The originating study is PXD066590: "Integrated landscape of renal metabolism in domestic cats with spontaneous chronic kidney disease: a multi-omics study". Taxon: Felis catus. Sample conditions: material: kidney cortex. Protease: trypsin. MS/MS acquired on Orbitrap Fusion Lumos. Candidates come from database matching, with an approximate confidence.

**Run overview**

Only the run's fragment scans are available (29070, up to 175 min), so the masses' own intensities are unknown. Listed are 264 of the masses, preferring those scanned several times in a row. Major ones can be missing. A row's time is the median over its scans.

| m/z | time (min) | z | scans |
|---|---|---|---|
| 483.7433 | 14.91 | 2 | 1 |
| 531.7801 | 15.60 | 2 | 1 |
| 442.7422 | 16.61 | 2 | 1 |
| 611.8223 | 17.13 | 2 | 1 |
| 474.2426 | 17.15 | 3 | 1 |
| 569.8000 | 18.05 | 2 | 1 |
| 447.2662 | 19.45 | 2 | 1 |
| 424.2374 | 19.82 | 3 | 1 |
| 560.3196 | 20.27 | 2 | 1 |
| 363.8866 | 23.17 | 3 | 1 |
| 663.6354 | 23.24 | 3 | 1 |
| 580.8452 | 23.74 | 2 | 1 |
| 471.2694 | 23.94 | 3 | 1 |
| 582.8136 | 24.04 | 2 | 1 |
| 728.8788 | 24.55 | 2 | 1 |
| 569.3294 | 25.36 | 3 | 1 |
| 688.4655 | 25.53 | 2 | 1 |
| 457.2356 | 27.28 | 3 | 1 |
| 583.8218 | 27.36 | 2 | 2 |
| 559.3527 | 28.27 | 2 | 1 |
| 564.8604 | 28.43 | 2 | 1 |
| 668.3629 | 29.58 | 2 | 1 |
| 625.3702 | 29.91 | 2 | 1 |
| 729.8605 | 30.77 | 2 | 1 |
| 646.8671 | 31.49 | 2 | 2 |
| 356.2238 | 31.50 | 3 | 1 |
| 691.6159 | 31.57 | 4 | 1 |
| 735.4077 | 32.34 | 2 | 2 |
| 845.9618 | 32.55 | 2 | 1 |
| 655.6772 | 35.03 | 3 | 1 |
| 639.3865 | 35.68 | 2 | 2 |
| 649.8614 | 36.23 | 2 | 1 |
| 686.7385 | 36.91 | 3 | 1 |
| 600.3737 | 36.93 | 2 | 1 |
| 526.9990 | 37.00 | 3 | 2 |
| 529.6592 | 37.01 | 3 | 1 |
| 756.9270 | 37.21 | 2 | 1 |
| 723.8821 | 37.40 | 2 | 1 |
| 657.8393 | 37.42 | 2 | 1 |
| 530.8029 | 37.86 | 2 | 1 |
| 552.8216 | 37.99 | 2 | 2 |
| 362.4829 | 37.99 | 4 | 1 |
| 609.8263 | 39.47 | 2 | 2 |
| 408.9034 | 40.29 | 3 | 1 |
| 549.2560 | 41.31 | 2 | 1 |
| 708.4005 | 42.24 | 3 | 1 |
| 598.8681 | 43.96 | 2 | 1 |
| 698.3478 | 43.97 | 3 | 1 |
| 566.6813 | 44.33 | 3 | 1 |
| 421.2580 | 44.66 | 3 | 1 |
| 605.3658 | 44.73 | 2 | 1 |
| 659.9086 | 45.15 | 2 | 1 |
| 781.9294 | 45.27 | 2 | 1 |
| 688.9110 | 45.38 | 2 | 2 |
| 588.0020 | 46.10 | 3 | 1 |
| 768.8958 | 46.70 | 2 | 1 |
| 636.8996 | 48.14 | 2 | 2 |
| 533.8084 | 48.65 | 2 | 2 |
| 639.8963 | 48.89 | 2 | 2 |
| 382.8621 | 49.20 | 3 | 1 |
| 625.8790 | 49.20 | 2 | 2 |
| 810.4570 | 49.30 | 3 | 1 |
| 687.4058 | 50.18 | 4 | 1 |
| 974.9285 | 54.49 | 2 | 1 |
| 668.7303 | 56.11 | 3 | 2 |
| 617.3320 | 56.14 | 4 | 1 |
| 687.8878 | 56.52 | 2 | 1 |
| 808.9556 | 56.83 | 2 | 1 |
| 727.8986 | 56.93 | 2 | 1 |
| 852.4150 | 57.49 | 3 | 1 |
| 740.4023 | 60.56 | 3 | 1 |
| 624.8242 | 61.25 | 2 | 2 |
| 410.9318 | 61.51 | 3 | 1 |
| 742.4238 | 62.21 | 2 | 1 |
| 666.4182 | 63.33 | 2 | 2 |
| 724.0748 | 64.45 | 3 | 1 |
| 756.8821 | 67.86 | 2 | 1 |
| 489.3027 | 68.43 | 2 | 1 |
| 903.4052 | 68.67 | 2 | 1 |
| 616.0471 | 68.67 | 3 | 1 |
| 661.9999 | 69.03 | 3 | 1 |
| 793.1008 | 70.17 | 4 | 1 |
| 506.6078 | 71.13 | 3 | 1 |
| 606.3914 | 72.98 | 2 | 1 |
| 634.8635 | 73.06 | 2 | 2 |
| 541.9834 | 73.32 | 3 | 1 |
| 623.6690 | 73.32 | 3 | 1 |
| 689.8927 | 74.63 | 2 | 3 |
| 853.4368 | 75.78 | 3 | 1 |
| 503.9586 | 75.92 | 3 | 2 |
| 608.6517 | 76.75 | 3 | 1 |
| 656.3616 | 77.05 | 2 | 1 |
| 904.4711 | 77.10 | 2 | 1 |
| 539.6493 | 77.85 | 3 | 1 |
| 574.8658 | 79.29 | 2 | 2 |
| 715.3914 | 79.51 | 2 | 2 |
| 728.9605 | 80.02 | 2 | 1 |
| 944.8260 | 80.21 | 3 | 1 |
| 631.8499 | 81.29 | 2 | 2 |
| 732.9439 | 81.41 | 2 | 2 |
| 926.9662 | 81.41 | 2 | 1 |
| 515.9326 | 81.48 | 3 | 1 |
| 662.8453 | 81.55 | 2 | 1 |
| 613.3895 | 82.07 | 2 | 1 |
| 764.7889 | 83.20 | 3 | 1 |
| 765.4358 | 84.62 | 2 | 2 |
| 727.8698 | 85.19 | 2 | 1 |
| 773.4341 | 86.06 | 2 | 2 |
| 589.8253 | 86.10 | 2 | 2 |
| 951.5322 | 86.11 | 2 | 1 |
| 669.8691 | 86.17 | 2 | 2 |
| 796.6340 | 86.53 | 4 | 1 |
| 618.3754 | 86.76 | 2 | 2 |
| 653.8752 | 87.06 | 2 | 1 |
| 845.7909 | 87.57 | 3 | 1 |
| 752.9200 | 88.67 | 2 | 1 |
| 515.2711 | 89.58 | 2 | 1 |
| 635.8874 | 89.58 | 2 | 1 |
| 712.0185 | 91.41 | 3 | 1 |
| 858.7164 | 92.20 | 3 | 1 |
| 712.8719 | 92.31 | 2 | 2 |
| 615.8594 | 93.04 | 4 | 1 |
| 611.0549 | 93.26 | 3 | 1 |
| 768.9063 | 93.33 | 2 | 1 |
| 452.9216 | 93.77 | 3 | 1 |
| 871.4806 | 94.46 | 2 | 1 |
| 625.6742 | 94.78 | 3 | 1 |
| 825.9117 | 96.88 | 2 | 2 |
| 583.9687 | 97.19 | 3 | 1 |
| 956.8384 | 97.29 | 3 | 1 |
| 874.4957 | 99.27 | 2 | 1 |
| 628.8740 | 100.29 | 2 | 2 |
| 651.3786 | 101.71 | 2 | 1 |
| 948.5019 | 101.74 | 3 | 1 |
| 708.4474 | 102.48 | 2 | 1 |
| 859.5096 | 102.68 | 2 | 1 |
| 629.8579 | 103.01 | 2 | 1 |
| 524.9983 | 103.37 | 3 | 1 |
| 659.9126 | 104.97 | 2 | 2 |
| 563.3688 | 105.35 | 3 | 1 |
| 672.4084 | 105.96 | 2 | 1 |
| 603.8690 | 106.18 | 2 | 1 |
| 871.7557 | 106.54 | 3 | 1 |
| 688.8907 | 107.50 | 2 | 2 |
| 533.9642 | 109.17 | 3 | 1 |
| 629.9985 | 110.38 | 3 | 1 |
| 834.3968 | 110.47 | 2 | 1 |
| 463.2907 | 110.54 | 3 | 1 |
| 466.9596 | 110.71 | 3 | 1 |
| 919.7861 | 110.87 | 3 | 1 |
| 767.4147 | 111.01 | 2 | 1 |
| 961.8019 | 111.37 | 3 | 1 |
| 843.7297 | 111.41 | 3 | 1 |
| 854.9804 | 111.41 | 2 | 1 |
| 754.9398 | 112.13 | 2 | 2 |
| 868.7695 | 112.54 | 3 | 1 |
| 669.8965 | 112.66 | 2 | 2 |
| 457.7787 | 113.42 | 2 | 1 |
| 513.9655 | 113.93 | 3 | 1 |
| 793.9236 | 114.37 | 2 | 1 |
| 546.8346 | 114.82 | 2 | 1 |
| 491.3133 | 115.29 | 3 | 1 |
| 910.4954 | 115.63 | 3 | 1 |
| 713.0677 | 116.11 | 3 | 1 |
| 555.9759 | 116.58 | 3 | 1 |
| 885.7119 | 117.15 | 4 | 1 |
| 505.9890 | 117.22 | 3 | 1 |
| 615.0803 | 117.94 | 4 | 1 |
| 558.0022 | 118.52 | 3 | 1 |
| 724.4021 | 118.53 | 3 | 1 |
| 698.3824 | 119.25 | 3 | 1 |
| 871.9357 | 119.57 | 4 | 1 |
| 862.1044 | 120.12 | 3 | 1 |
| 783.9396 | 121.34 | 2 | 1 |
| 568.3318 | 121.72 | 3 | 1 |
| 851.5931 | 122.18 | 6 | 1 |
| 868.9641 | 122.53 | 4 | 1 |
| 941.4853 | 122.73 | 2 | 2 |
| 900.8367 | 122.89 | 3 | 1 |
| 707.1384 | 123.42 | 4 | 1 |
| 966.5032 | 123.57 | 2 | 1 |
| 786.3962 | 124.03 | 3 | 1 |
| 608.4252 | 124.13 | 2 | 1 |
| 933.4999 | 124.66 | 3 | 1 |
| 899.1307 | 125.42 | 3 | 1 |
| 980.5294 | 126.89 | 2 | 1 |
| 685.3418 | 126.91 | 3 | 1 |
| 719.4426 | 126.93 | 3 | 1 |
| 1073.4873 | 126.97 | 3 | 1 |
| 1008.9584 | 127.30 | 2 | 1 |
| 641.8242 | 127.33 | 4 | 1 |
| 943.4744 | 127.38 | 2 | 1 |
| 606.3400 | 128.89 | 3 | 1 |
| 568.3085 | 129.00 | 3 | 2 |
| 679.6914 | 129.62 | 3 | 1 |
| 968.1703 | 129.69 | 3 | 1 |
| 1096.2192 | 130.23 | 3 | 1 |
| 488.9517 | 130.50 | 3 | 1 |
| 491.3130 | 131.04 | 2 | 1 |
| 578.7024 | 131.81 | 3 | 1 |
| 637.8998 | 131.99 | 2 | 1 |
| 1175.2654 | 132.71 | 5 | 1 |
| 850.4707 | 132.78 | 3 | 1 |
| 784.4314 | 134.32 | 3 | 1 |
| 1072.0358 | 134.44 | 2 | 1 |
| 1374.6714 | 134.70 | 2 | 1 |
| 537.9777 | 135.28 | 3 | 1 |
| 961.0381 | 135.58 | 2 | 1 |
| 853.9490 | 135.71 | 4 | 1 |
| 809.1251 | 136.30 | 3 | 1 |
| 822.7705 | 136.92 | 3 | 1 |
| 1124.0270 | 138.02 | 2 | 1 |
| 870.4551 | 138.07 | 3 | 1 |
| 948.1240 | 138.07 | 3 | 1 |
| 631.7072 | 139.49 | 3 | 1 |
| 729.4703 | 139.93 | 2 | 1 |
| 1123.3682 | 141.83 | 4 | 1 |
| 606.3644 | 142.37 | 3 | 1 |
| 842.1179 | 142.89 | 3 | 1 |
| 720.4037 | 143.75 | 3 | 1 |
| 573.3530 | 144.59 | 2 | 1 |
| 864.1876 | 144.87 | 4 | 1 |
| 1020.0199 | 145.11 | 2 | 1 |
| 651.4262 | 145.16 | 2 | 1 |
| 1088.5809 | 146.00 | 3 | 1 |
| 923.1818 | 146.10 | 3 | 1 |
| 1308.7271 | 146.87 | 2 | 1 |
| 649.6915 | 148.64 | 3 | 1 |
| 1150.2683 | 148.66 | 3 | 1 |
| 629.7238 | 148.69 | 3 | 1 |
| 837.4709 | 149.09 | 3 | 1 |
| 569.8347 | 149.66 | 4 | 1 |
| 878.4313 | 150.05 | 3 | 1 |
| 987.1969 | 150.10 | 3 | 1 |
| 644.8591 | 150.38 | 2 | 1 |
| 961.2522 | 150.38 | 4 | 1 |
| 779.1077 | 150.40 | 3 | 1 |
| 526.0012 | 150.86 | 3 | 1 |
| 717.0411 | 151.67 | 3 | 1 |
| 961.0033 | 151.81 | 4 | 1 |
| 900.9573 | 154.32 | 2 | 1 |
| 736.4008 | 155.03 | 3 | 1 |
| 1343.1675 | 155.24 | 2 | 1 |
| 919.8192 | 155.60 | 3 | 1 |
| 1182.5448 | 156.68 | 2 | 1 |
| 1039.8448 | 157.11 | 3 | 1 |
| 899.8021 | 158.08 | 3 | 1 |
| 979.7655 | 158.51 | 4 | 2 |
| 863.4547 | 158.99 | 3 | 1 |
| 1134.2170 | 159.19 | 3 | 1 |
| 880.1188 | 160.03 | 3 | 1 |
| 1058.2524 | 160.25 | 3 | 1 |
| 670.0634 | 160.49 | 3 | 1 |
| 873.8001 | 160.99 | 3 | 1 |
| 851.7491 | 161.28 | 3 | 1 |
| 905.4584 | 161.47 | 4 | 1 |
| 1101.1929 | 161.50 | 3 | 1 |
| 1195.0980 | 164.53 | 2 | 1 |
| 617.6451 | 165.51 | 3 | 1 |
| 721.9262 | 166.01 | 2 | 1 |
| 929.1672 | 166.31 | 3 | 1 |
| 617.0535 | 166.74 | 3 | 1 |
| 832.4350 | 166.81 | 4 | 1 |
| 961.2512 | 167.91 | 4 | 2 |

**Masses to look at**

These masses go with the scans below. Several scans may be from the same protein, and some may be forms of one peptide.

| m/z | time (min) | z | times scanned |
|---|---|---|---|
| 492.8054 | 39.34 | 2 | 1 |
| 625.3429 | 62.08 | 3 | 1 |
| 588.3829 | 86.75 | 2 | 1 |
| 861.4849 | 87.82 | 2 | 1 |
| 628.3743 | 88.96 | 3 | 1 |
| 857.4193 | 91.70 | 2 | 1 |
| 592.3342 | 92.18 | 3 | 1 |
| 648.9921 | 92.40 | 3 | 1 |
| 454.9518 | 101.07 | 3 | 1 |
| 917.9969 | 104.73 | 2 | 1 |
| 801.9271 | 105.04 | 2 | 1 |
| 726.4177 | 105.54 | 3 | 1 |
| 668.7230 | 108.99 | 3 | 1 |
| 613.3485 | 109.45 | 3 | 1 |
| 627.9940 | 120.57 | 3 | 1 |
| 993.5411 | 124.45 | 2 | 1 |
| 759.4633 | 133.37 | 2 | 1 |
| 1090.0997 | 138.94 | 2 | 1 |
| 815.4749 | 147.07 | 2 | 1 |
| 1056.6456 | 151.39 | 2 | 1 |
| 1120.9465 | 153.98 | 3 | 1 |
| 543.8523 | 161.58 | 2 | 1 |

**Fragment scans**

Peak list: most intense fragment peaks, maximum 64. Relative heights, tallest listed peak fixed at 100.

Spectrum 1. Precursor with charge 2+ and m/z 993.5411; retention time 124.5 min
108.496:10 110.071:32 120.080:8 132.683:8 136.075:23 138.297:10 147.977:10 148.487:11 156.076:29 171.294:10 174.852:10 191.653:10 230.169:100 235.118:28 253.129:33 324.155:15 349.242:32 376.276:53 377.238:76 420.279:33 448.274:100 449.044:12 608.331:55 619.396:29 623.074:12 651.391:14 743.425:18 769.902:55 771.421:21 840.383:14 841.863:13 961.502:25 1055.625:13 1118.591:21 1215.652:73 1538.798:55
Matched peaks:
- 120.080: F immonium
- 230.169: cleaved tag
- 324.155: internal PPE
- 349.242: a1
- 376.276: y1
- 377.238: b1
- 420.279: a2
- 448.274: b2
- 608.331: y9(2+)
- 619.396: y4
- 743.425: a5
- 769.902: y12(2+)
- 771.421: b5
- 1118.591: y8
- 1215.652: y9
- 1538.798: y12
Best match: [+229.1629]-FAPPEPPESWSGVK[+229.1629]
Match confidence: 90%

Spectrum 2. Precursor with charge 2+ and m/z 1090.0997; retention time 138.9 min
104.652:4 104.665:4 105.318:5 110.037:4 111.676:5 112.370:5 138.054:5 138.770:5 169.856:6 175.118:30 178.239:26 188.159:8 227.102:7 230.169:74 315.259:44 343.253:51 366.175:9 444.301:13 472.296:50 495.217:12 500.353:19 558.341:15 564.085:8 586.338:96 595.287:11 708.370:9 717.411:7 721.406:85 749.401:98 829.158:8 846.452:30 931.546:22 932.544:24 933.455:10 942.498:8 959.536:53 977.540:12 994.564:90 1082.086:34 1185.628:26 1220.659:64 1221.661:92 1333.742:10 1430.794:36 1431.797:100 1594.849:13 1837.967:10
Matched peaks:
- 175.118: y1
- 227.102: internal PE
- 230.169: cleaved tag
- 315.259: a1
- 343.253: b1
- 366.175: internal PGPN
- 444.301: a2
- 472.296: b2
- 495.217: internal PGPNE
- 500.353: y4
- 558.341: a3
- 586.338: b3
- 721.406: a4
- 749.401: b4
- 846.452: b5
- 931.546: a6
- 932.544: a6 M+1
- 959.536: b6
- 977.540: y9-NH3
- 994.564: y9
- 1185.628: b8
- 1220.659: y11
- 1221.661: y11 M+1
- 1333.742: y12
- 1430.794: y13
Best match: [+229.1629]-LENYPIPEPGPNEVLLR
Match confidence: 99%

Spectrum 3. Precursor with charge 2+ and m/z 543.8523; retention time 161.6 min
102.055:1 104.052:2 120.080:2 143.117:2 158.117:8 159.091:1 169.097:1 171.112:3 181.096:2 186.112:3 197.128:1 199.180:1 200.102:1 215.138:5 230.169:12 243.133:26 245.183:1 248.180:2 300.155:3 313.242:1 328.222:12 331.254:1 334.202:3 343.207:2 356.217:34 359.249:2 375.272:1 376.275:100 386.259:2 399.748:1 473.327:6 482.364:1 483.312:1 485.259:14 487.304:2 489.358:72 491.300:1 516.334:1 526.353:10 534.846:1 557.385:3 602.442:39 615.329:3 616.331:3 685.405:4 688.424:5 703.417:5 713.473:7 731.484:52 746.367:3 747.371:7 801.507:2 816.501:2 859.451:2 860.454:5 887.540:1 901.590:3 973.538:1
Matched peaks:
- 102.055: E immonium
- 215.138: a2
- 230.169: cleaved tag
- 243.133: b2
- 328.222: a3
- 356.217: b3
- 359.249: y1-NH3
- 376.275: y1
- 485.259: b4
- 487.304: y6(2+)
- 489.358: y2
- 534.846: precursor-H2O(2+)
- 602.442: y3
- 713.473: y4-H2O
- 731.484: y4
Best match: LEIELLK[+229.1629]
Match confidence: 99%

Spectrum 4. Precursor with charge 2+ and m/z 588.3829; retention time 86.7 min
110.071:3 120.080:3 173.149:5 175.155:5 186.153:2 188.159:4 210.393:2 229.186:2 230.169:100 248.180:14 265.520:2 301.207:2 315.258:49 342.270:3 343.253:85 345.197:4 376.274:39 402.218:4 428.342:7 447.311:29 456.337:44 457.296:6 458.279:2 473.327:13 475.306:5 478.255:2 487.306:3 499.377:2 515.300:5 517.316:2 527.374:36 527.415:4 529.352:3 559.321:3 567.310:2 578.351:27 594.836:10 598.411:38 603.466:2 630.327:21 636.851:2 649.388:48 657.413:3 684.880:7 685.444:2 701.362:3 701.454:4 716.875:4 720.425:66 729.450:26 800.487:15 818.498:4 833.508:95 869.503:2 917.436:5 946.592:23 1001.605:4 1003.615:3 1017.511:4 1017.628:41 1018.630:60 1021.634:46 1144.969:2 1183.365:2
Matched peaks:
- 230.169: cleaved tag
- 315.258: a1
- 343.253: b1
- 376.274: y1
- 428.342: a2
- 447.311: y2
- 456.337: b2
- 499.377: a3
- 527.374: b3
- 578.351: y3
- 598.411: b4
- 649.388: y4
- 701.454: a5
- 720.425: y5
- 729.450: b5
- 800.487: b6
- 833.508: y6
Best match: [+229.1629]-IIAAMAK[+229.1629]
Match confidence: 99%

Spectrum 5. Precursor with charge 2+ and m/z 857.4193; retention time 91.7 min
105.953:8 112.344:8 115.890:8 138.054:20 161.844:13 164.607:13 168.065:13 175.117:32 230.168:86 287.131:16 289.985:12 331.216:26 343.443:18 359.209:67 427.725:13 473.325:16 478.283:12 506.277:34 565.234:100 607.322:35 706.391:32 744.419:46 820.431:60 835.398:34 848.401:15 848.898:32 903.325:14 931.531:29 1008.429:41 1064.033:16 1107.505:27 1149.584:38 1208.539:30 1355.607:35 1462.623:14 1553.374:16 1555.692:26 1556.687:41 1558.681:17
Matched peaks:
- 175.117: y1
- 230.168: cleaved tag
- 287.131: y2-NH3
- 331.216: a1
- 359.209: b1
- 478.283: a2
- 506.277: b2
- 565.234: y4
- 607.322: b3
- 706.391: b4
- 820.431: b5
- 848.401: precursor-H2O(2+)
- 848.898: precursor-NH3(2+)
- 1008.429: y8
- 1107.505: y9
- 1149.584: b8
- 1208.539: y10
- 1355.607: y11
Best match: [+229.1629]-EFTVNITDTC[+57.0215]ER
Match confidence: 99%

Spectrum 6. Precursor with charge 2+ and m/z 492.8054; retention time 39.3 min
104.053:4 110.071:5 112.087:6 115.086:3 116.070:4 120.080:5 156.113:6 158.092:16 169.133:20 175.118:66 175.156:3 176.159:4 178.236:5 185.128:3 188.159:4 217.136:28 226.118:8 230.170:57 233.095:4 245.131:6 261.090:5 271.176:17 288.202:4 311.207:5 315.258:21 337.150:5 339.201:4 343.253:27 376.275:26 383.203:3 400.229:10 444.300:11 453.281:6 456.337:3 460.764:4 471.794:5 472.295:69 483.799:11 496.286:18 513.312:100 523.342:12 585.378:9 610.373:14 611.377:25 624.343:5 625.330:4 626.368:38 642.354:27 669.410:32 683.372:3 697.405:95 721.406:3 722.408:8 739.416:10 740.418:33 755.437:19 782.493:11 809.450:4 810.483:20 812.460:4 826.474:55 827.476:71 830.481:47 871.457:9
Matched peaks:
- 112.087: R-NH3 immonium
- 158.092: y1-NH3
- 175.118: y1
- 185.128: internal AL
- 226.118: internal PGA
- 230.170: cleaved tag
- 271.176: y2-NH3
- 288.202: y2
- 315.258: a1
- 339.201: internal PGAL
- 343.253: b1
- 444.300: a2
- 472.295: b2
- 483.799: precursor-H2O(2+)
- 496.286: y5-NH3
- 513.312: y5
- 624.343: y6-H2O
- 625.330: y6-NH3
- 626.368: b4
- 642.354: y6
- 669.410: a5
- 697.405: b5
- 782.493: a6
- 810.483: b6
Best match: [+229.1629]-IEPGALR
Match confidence: 95%

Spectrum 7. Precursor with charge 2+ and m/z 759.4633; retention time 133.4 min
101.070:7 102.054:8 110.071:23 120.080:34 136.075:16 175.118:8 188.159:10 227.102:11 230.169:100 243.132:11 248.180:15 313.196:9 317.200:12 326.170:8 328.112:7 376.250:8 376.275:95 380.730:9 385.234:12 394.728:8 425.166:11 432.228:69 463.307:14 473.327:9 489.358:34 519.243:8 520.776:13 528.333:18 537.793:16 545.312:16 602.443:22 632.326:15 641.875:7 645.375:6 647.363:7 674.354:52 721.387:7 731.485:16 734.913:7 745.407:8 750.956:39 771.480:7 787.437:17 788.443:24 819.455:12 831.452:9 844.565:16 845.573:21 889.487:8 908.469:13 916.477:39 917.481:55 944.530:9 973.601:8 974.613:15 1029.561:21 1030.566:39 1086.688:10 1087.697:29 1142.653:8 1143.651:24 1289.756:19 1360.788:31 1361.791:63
Against scan 3, the neutral mass is about 431.22 Da heavier. Recurring here: scan 3's y1, y2, y3 and y4. Moved by the same mass: that scan's b2 to 674.354 (b4 here), b3 to 787.437 (b5 here), b4 to 916.477 (b6 here).
Matched peaks:
- 102.054: E immonium
- 230.169: cleaved tag
- 317.200: b1
- 376.275: y1
- 432.228: b2
- 489.358: y2
- 545.312: b3
- 602.443: y3
- 674.354: b4
- 731.485: y4
- 750.956: precursor-NH3(2+)
- 787.437: b5
- 844.565: y5
- 916.477: b6
- 973.601: y6
- 1029.561: b7
- 1086.688: y7
- 1142.653: b8
Best match: [+229.1629]-SDLEIELLK[+229.1629]
Match confidence: 99%

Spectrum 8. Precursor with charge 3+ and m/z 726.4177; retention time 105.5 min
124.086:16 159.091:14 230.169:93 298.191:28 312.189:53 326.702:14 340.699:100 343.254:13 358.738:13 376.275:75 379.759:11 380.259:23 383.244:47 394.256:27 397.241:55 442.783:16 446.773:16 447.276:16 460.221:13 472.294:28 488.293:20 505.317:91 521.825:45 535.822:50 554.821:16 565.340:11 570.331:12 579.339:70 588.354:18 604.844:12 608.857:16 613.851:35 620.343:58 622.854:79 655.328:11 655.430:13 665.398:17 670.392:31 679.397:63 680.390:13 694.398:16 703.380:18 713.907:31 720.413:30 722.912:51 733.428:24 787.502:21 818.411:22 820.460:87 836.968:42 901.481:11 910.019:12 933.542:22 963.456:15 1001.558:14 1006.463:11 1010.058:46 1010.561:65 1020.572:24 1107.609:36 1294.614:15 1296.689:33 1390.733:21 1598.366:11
Matched peaks:
- 159.091: W immonium
- 230.169: cleaved tag
- 358.738: b2(2+)
- 376.275: y1
- 394.256: b3(2+)
- 442.783: b4(2+)
- 488.293: y2-NH3
- 505.317: y2
- 535.822: b5(2+)
- 570.331: b6-H2O(2+)
- 579.339: b6(2+)
- 613.851: b7-H2O(2+)
- 620.343: y3
- 622.854: b7(2+)
- 670.392: b8-H2O(2+)
- 679.397: b8(2+)
- 713.907: b9-H2O(2+)
- 720.413: precursor-H2O(3+)
- 722.912: b9(2+)
- 733.428: y4
- 787.502: b3
- 820.460: y5
- 836.968: b11(2+)
- 901.481: b12(2+)
- 910.019: y12(2+)
- 933.542: y6
- 1020.572: y7
- 1107.609: y8
- 1390.733: y10
Best match: [+229.1629]-EK[+229.1629]APWSSLSIDEK[+229.1629]
Match confidence: 99%

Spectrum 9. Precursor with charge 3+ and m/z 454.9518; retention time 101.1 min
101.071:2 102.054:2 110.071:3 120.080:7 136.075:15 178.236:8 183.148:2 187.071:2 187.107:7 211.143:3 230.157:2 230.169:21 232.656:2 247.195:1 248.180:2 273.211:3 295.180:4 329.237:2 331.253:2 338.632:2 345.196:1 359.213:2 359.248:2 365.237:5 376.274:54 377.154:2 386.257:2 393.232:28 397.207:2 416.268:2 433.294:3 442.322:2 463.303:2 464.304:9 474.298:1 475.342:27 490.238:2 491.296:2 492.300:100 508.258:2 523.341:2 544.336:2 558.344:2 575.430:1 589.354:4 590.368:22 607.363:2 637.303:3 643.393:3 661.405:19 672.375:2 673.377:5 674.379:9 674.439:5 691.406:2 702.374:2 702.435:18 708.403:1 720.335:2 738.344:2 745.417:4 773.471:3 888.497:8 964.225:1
Matched peaks:
- 136.075: Y immonium
- 183.148: internal PL-CO
- 187.071: internal AD
- 211.143: internal PL
- 230.169: cleaved tag
- 359.248: y1-NH3
- 365.237: a1
- 376.274: y1
- 393.232: b1
- 397.207: internal PLAD
- 464.304: a2
- 475.342: y2
- 492.300: b2
- 589.354: b3
- 590.368: y3
- 643.393: y4-H2O
- 661.405: y4
- 674.439: a4
- 702.435: b4
- 773.471: b5
- 888.497: b6
Best match: [+229.1629]-YVPLADVK[+229.1629]
Match confidence: 99%

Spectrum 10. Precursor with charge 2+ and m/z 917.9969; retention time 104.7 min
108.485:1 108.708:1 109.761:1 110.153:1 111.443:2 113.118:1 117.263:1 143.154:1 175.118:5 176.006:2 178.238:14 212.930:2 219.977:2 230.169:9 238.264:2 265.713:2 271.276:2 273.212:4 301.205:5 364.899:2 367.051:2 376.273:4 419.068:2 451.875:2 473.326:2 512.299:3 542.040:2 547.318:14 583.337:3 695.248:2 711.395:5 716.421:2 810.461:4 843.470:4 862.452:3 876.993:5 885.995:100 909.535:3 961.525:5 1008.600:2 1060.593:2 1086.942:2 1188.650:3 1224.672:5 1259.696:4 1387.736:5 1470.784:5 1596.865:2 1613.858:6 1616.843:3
Matched peaks:
- 175.118: y1
- 230.169: cleaved tag
- 273.212: a1
- 301.205: b1
- 512.299: b4-CH4SO
- 547.318: y5
- 583.337: b5-CH4SO
- 711.395: b6-CH4SO
- 810.461: b7-CH4SO
- 862.452: y8
- 885.995: precursor-CH4SO(2+)
- 909.535: b8-CH4SO
- 961.525: y9
- 1008.600: b9-CH4SO
- 1060.593: y10
- 1188.650: y11
- 1224.672: b11-CH4SO
- 1259.696: y12
- 1387.736: y14
- 1470.784: b13-H2O
- 1596.865: b15-CH4SO
Best match: [+229.1629]-AM[+15.9949]GAAQVVVTDLSATR
Match confidence: 99%

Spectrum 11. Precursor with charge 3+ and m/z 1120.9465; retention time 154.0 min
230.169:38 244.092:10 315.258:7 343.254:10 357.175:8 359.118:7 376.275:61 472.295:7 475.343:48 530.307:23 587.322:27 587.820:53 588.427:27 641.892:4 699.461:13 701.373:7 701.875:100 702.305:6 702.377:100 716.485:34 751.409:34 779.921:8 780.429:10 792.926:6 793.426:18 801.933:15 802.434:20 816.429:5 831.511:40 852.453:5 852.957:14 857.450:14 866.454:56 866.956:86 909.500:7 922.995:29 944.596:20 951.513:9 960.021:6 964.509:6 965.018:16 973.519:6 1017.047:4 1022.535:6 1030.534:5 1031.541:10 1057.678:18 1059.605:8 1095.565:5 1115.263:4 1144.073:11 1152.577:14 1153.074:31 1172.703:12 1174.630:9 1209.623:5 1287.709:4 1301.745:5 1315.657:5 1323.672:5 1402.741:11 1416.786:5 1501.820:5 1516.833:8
Matched peaks:
- 230.169: cleaved tag
- 244.092: internal NE
- 315.258: a1
- 343.254: b1
- 357.175: internal LDQ
- 359.118: internal NED
- 376.275: y1
- 472.295: b2
- 475.343: y2
- 530.307: b5(2+)
- 587.322: b3
- 587.820: b6(2+)
- 588.427: y3
- 699.461: y4-NH3
- 701.875: b8(2+)
- 702.377: b8(2+) M+1
- 716.485: y4
- 751.409: b9(2+)
- 792.926: b10-H2O(2+)
- 793.426: b10-NH3(2+)
- 801.933: b10(2+)
- 802.434: b10(2+) M+1
- 831.511: y5
- 857.450: b11-H2O(2+)
- 866.454: b11(2+)
- 866.956: b11(2+) M+1
- 922.995: b12(2+)
- 964.509: b13-H2O(2+)
- 973.519: b13(2+)
- 1030.534: b14(2+)
- 1057.678: y7
- 1059.605: b5
- 1115.263: precursor-NH3(3+)
- 1152.577: b16(2+)
- 1153.074: b16(2+) M+1
- 1172.703: y8
- 1174.630: b6
- 1287.709: b7
- 1301.745: y9
- 1402.741: b8
- 1501.820: b9
- 1516.833: y11
Best match: [+229.1629]-LEDK[+229.1629]DDLDVTELTNEDLLDQLVK[+229.1629]
Match confidence: 99%

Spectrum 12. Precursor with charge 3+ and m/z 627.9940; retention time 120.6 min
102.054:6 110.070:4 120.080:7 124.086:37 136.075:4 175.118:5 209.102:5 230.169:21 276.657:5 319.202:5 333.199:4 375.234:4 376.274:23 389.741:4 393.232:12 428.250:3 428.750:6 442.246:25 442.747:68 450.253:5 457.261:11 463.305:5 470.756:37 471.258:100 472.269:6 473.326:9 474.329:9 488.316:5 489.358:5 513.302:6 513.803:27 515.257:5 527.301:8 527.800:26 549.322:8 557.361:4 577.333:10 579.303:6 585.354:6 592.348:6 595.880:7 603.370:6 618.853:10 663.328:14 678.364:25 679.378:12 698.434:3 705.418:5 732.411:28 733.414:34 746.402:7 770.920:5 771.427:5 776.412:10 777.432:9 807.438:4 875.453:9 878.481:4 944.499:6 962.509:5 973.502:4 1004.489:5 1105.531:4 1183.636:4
Matched peaks:
- 102.054: E immonium
- 136.075: Y immonium
- 175.118: y1
- 230.169: cleaved tag
- 375.234: y3
- 450.253: b2
- 488.316: y4
- 549.322: b3
- 678.364: b4
- 746.402: y6
- 777.432: b5
- 878.481: b6
- 1004.489: y8
- 1105.531: y9
Best match: [+229.1629]-GYVEVTEEEELLSR
Match confidence: 90%

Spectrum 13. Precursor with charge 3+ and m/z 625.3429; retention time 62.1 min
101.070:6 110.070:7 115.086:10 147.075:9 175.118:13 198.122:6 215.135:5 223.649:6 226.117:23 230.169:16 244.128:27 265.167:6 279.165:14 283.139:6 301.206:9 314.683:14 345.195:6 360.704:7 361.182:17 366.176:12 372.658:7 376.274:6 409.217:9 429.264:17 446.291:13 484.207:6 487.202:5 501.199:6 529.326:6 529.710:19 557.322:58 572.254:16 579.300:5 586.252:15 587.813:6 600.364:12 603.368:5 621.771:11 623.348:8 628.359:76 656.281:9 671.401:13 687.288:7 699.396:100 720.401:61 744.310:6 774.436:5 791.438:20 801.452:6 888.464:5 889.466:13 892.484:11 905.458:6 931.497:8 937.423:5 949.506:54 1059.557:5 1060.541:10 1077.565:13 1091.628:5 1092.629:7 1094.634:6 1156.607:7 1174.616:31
Matched peaks: no ion series assigned
Best match: none found

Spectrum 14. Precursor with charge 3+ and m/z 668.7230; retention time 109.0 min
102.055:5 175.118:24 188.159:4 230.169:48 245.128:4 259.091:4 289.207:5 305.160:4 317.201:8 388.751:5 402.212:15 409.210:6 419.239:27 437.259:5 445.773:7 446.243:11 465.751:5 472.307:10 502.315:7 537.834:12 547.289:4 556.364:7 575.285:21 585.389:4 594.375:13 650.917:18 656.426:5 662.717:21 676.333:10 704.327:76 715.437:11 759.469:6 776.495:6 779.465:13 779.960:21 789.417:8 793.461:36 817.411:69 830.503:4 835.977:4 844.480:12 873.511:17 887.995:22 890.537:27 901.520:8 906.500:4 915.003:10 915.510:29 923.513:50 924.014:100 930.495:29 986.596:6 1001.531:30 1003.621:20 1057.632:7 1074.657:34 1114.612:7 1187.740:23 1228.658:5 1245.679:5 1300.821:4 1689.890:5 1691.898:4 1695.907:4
Matched peaks:
- 102.055: E immonium
- 175.118: y1
- 230.169: cleaved tag
- 245.128: internal PF
- 259.091: internal EE
- 289.207: a1
- 305.160: y2-NH3
- 317.201: b1
- 388.751: y4(2+)
- 402.212: y3-NH3
- 419.239: y3
- 437.259: y5-NH3(2+)
- 445.773: y5(2+)
- 446.243: b2
- 472.307: internal NK[+229.1629]
- 502.315: y6(2+)
- 537.834: y7(2+)
- 547.289: a3
- 575.285: b3
- 585.389: internal INK[+229.1629]
- 594.375: y8(2+)
- 650.917: y9(2+)
- 656.426: internal AINK[+229.1629]
- 662.717: precursor-H2O(3+)
- 676.333: a4
- 704.327: b4
- 715.437: y10(2+)
- 759.469: y4-NH3
- 776.495: y4
- 779.960: y11(2+)
- 789.417: a5
- 793.461: b10(2+)
- 817.411: b5
- 844.480: y12(2+)
- 873.511: y5-NH3
- 890.537: y5
- 930.495: b6
- 986.596: y6-NH3
- 1001.531: b7
- 1003.621: y6
- 1057.632: y7-NH3
- 1074.657: y7
- 1114.612: b8
- 1187.740: y8
- 1228.658: b9
- 1300.821: y9
Best match: [+229.1629]-SEEEILAINK[+229.1629]PFR
Match confidence: 99%

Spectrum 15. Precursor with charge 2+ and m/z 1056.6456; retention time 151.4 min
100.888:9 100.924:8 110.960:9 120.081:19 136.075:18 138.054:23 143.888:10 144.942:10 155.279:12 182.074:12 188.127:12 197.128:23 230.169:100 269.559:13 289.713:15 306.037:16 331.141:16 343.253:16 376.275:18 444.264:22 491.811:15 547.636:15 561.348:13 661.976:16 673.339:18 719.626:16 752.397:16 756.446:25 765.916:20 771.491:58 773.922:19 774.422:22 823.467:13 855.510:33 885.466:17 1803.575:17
Matched peaks:
- 136.075: Y immonium
- 230.169: cleaved tag
- 343.253: b1
- 376.275: y1
- 756.446: b6
- 771.491: y5
- 855.510: b7
Best match: [+229.1629]-IAEVGGVPYLLPLANK[+229.1629]
Match confidence: 90%

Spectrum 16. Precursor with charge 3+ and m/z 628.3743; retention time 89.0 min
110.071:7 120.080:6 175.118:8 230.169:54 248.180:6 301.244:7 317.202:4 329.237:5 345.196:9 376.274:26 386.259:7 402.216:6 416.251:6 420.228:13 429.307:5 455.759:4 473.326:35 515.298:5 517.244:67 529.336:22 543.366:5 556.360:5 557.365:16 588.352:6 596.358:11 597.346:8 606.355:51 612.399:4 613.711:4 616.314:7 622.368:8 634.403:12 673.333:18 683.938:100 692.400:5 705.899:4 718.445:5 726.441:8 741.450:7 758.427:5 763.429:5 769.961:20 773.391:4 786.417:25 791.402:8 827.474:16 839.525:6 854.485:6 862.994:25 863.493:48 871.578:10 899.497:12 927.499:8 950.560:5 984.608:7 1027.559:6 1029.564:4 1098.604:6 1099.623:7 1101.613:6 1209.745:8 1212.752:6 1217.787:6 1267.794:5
Matched peaks:
- 230.169: cleaved tag
- 317.202: a1
- 345.196: b1
- 376.274: y1
- 402.216: b2
- 473.326: y2
- 517.244: b3
- 612.399: y3-NH3
- 616.314: b4
- 622.368: precursor-H2O(3+)
- 634.403: y9(2+)
- 673.333: b5
- 683.938: y10(2+)
- 705.899: b11(2+)
- 726.441: y4-NH3
- 741.450: y11(2+)
- 758.427: a6
- 769.961: y12(2+)
- 786.417: b6
- 839.525: y5-NH3
- 899.497: b7
- 984.608: y6
- 1027.559: b8
- 1267.794: y9
Best match: [+229.1629]-DGN[+0.9840]VGLIQLNRPK[+229.1629]
Match confidence: 99%

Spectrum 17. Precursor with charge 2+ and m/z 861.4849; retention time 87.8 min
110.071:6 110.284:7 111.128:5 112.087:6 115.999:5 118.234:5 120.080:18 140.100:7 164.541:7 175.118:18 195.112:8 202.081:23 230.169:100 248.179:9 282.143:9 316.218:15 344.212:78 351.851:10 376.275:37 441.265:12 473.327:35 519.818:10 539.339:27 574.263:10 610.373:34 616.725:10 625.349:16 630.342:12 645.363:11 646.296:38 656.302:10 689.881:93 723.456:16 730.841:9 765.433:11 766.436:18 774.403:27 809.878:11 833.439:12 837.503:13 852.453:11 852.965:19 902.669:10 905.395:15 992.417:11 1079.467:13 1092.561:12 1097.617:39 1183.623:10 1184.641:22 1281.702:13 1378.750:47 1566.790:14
Matched peaks:
- 195.112: internal PP
- 230.169: cleaved tag
- 282.143: internal PPS
- 316.218: a1
- 344.212: b1
- 376.275: y1
- 441.265: b2
- 539.339: y2
- 610.373: y3
- 625.349: b4
- 656.302: internal PPSPYN
- 689.881: y10(2+)
- 723.456: y4
- 837.503: y5
- 852.965: precursor-NH3(2+)
- 1097.617: y7
- 1183.623: b9
- 1184.641: y8
- 1281.702: y9
- 1378.750: y10
Best match: [+229.1629]-NPPSPYNLAYK[+229.1629]
Match confidence: 99%

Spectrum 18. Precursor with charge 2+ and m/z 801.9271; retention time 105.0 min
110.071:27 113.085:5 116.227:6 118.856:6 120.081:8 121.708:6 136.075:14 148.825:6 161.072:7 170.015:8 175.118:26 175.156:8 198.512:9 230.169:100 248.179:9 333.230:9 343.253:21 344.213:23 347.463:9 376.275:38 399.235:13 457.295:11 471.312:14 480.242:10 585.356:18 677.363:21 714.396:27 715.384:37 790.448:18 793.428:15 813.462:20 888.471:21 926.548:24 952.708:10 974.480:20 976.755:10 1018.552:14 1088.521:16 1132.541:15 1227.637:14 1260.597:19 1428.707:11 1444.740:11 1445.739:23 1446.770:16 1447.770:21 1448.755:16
Matched peaks:
- 175.118: y1
- 230.169: cleaved tag
- 343.253: b1
- 399.235: y3-NH3
- 471.312: b2
- 715.384: b4
- 888.471: y7
- 974.480: b6
- 1088.521: b7
- 1132.541: y9
- 1260.597: y10
Best match: [+229.1629]-LQEDMQNVLQR
Match confidence: 99%
Another precursor seems to contribute: [+229.1629]-NLQEVLGEDK[+229.1629], charge 2, m/z 801.96; its peaks: y1 376.275, b2 457.295, b3 585.356, y4 677.363, b4 714.396, y5 790.448, b5 813.462, b6 926.548, b9 1227.637

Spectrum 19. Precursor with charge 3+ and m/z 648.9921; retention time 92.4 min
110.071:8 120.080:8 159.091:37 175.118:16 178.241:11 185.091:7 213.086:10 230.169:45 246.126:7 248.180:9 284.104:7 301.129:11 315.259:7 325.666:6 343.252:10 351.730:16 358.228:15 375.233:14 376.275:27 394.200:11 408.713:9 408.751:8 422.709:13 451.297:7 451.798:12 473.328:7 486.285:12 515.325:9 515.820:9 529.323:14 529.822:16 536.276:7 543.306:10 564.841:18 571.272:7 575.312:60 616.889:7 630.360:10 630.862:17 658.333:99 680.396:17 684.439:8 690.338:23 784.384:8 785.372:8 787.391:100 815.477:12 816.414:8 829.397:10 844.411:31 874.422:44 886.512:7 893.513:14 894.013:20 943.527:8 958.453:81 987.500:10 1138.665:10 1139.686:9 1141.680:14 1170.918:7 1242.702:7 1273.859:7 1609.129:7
Matched peaks:
- 159.091: W immonium
- 175.118: y1
- 185.091: internal SP
- 213.086: internal PD
- 230.169: cleaved tag
- 301.129: internal WN
- 358.228: b1
- 375.233: y3
- 394.200: y7(2+)
- 486.285: b2
- 543.306: b3
- 575.312: y5
- 658.333: b4
- 690.338: y6
- 785.372: y14-H2O(2+)
- 787.391: y7
- 816.414: a5
- 844.411: b5
- 874.422: y8
- 958.453: b6
- 987.500: y9
Best match: [+229.1629]-QQGDWNLSPDAEISR
Match confidence: 99%

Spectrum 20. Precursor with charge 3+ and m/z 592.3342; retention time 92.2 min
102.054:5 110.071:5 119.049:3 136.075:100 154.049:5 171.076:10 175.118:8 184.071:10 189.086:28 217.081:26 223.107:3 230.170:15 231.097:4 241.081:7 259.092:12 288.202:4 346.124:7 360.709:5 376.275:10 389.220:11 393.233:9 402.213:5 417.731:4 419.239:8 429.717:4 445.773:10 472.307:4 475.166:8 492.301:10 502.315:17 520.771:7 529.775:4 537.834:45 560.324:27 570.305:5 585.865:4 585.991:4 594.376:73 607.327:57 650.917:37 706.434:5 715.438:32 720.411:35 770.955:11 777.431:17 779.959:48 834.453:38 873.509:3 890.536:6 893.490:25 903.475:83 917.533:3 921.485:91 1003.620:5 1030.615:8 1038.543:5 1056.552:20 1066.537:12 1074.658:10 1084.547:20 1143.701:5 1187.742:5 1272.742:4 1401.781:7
Compared with scan 14, the neutral mass is about 229.17 Da lighter. Shared peaks include that scan's y6(2+), y7, y7(2+), y8, y8(2+), y9(2+), y10(2+) and y11(2+). Moved by the same mass: that scan's b2 to 217.081, b3 to 346.124, b4 to 475.166.
Matched peaks:
- 102.054: E immonium
- 175.118: y1
- 189.086: a2
- 217.081: b2
- 230.170: cleaved tag
- 346.124: b3
- 402.213: y3-NH3
- 419.239: y3
- 445.773: y5(2+)
- 475.166: b4
- 502.315: y6(2+)
- 537.834: y7(2+)
- 585.865: y8-NH3(2+)
- 594.376: y8(2+)
- 650.917: y9(2+)
- 706.434: y10-H2O(2+)
- 715.438: y10(2+)
- 770.955: y11-H2O(2+)
- 779.959: y11(2+)
- 873.509: y5-NH3
- 890.536: y5
- 1003.620: y6
- 1074.658: y7
- 1187.742: y8
Best match: SEEEILAINK[+229.1629]PFR
Match confidence: 99%

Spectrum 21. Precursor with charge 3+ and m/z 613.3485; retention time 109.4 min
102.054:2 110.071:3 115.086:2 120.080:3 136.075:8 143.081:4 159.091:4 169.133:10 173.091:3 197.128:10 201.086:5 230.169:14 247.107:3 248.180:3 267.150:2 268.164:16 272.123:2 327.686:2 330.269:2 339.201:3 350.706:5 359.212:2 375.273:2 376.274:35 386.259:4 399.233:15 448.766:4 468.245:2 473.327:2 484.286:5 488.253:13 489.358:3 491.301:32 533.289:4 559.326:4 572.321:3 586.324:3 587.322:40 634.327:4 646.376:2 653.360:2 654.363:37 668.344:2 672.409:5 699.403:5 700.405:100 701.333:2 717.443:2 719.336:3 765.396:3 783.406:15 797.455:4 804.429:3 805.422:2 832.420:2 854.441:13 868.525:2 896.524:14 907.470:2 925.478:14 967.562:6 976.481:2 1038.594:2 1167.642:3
Matched peaks:
- 102.054: E immonium
- 136.075: Y immonium
- 230.169: cleaved tag
- 327.686: y3(2+)
- 376.274: y1
- 491.301: y2
- 559.326: a3
- 587.322: b3
- 654.363: y3
- 672.409: a4
- 700.405: b4
- 1167.642: b9-NH3
Best match: [+229.1629]-N[+0.9840]LEIIVTNGYDK[+229.1629]
Match confidence: 45%
Not ruled out: another sequence or form (55%)

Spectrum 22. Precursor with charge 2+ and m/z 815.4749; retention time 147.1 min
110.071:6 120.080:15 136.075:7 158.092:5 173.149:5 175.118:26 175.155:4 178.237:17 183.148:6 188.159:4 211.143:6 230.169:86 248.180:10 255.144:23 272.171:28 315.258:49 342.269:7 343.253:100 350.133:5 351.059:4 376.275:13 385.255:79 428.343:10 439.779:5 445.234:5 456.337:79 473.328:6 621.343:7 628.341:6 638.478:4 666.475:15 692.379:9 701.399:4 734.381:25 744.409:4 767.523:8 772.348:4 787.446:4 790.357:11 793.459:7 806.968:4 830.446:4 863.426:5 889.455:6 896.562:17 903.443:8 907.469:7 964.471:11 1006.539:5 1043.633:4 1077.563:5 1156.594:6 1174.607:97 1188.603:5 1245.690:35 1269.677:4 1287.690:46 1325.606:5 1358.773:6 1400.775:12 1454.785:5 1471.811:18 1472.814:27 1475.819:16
Matched peaks:
- 120.080: F immonium
- 158.092: y1-NH3
- 175.118: y1
- 183.148: internal LP-CO
- 211.143: internal LP
- 230.169: cleaved tag
- 255.144: y2-NH3
- 272.171: y2
- 315.258: a1
- 343.253: b1
- 350.133: internal FSD
- 385.255: y3
- 428.343: a2
- 456.337: b2
- 638.478: a4
- 666.475: b4
- 734.381: y6
- 767.523: b5
- 863.426: y7
- 896.562: b6
- 964.471: y8
- 1043.633: b7
- 1077.563: y9
- 1156.594: y10-H2O
- 1174.607: y10
- 1245.690: b9
- 1269.677: y11-H2O
- 1287.690: y11
- 1358.773: b10
Best match: [+229.1629]-ILPITEFSDIPR
Match confidence: 99%

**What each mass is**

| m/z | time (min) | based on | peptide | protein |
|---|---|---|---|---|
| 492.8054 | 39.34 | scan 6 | [+229.1629]-IEPGALR | SORD |
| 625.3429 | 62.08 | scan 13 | not assigned | - |
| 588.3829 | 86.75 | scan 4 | [+229.1629]-IIAAMAK[+229.1629] | Enoyl-CoA hydratase, mitochondrial (A0ABI7X9J1) |
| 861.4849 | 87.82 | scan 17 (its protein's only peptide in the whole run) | [+229.1629]-NPPSPYNLAYK[+229.1629] | ATP6AP2 (rests on one peptide) |
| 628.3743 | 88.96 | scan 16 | [+229.1629]-DGN[+0.9840]VGLIQLNRPK[+229.1629] | Enoyl-CoA hydratase, mitochondrial (A0ABI7X9J1) |
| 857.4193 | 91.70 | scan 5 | [+229.1629]-EFTVNITDTC[+57.0215]ER | DNAJA3 |
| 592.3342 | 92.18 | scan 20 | SEEEILAINK[+229.1629]PFR | CES2 |
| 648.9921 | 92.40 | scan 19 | [+229.1629]-QQGDWNLSPDAEISR | DDO |
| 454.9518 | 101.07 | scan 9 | [+229.1629]-YVPLADVK[+229.1629] | TMPO |
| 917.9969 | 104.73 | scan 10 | [+229.1629]-AM[+15.9949]GAAQVVVTDLSATR | SORD |
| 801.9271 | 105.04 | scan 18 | [+229.1629]-LQEDMQNVLQR | ACBD5 |
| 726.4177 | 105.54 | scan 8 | [+229.1629]-EK[+229.1629]APWSSLSIDEK[+229.1629] | COX4I1 |
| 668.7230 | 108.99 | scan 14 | [+229.1629]-SEEEILAINK[+229.1629]PFR | CES2 |
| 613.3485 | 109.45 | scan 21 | [+229.1629]-N[+0.9840]LEIIVTNGYDK[+229.1629] (only a guess) | ACBD5, if the peptide is right |
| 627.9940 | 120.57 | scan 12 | [+229.1629]-GYVEVTEEEELLSR | CES2 |
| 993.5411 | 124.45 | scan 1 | [+229.1629]-FAPPEPPESWSGVK[+229.1629] | CES2 |
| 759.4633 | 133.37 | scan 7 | [+229.1629]-SDLEIELLK[+229.1629] | FAM107B |
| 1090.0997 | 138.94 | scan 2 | [+229.1629]-LENYPIPEPGPNEVLLR | SORD |
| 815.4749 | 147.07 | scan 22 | [+229.1629]-ILPITEFSDIPR | TMPO |
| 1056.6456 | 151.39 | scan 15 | [+229.1629]-IAEVGGVPYLLPLANK[+229.1629] | CD1H11orf54 |
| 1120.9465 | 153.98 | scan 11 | [+229.1629]-LEDK[+229.1629]DDLDVTELTNEDLLDQLVK[+229.1629] | TMPO |
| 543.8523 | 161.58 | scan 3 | LEIELLK[+229.1629] | FAM107B |

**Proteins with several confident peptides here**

- Scans 1, 12, 14 and 20: 3 peptides of Carboxylic ester hydrolase (CES2, A0ABI7W7D5). These scans cover residues 92-105, 315-327 and 489-502 of its 611 residues.
- Scans 2, 6 and 10: 3 peptides of Sorbitol dehydrogenase (SORD, A0ABI8A7R5). These scans cover residues 21-37, 93-99 and 193-208 of its 356 residues.
- Scans 3 and 7: 2 peptides of Family with sequence similarity 107 member B (FAM107B, A0ABI7XW50). These scans cover residues 255-263 of its 308 residues.
- Scans 4 and 16: 2 peptides of Enoyl-CoA hydratase, mitochondrial (A0ABI7X9J1). These scans cover residues 268-280 and 459-465 of its 514 residues.
- Scans 9, 11 and 22: 3 peptides of Thymopoietin (TMPO, A0ABI7Z6B9). These scans cover residues 104-126, 268-279 and 354-361 of its 414 residues.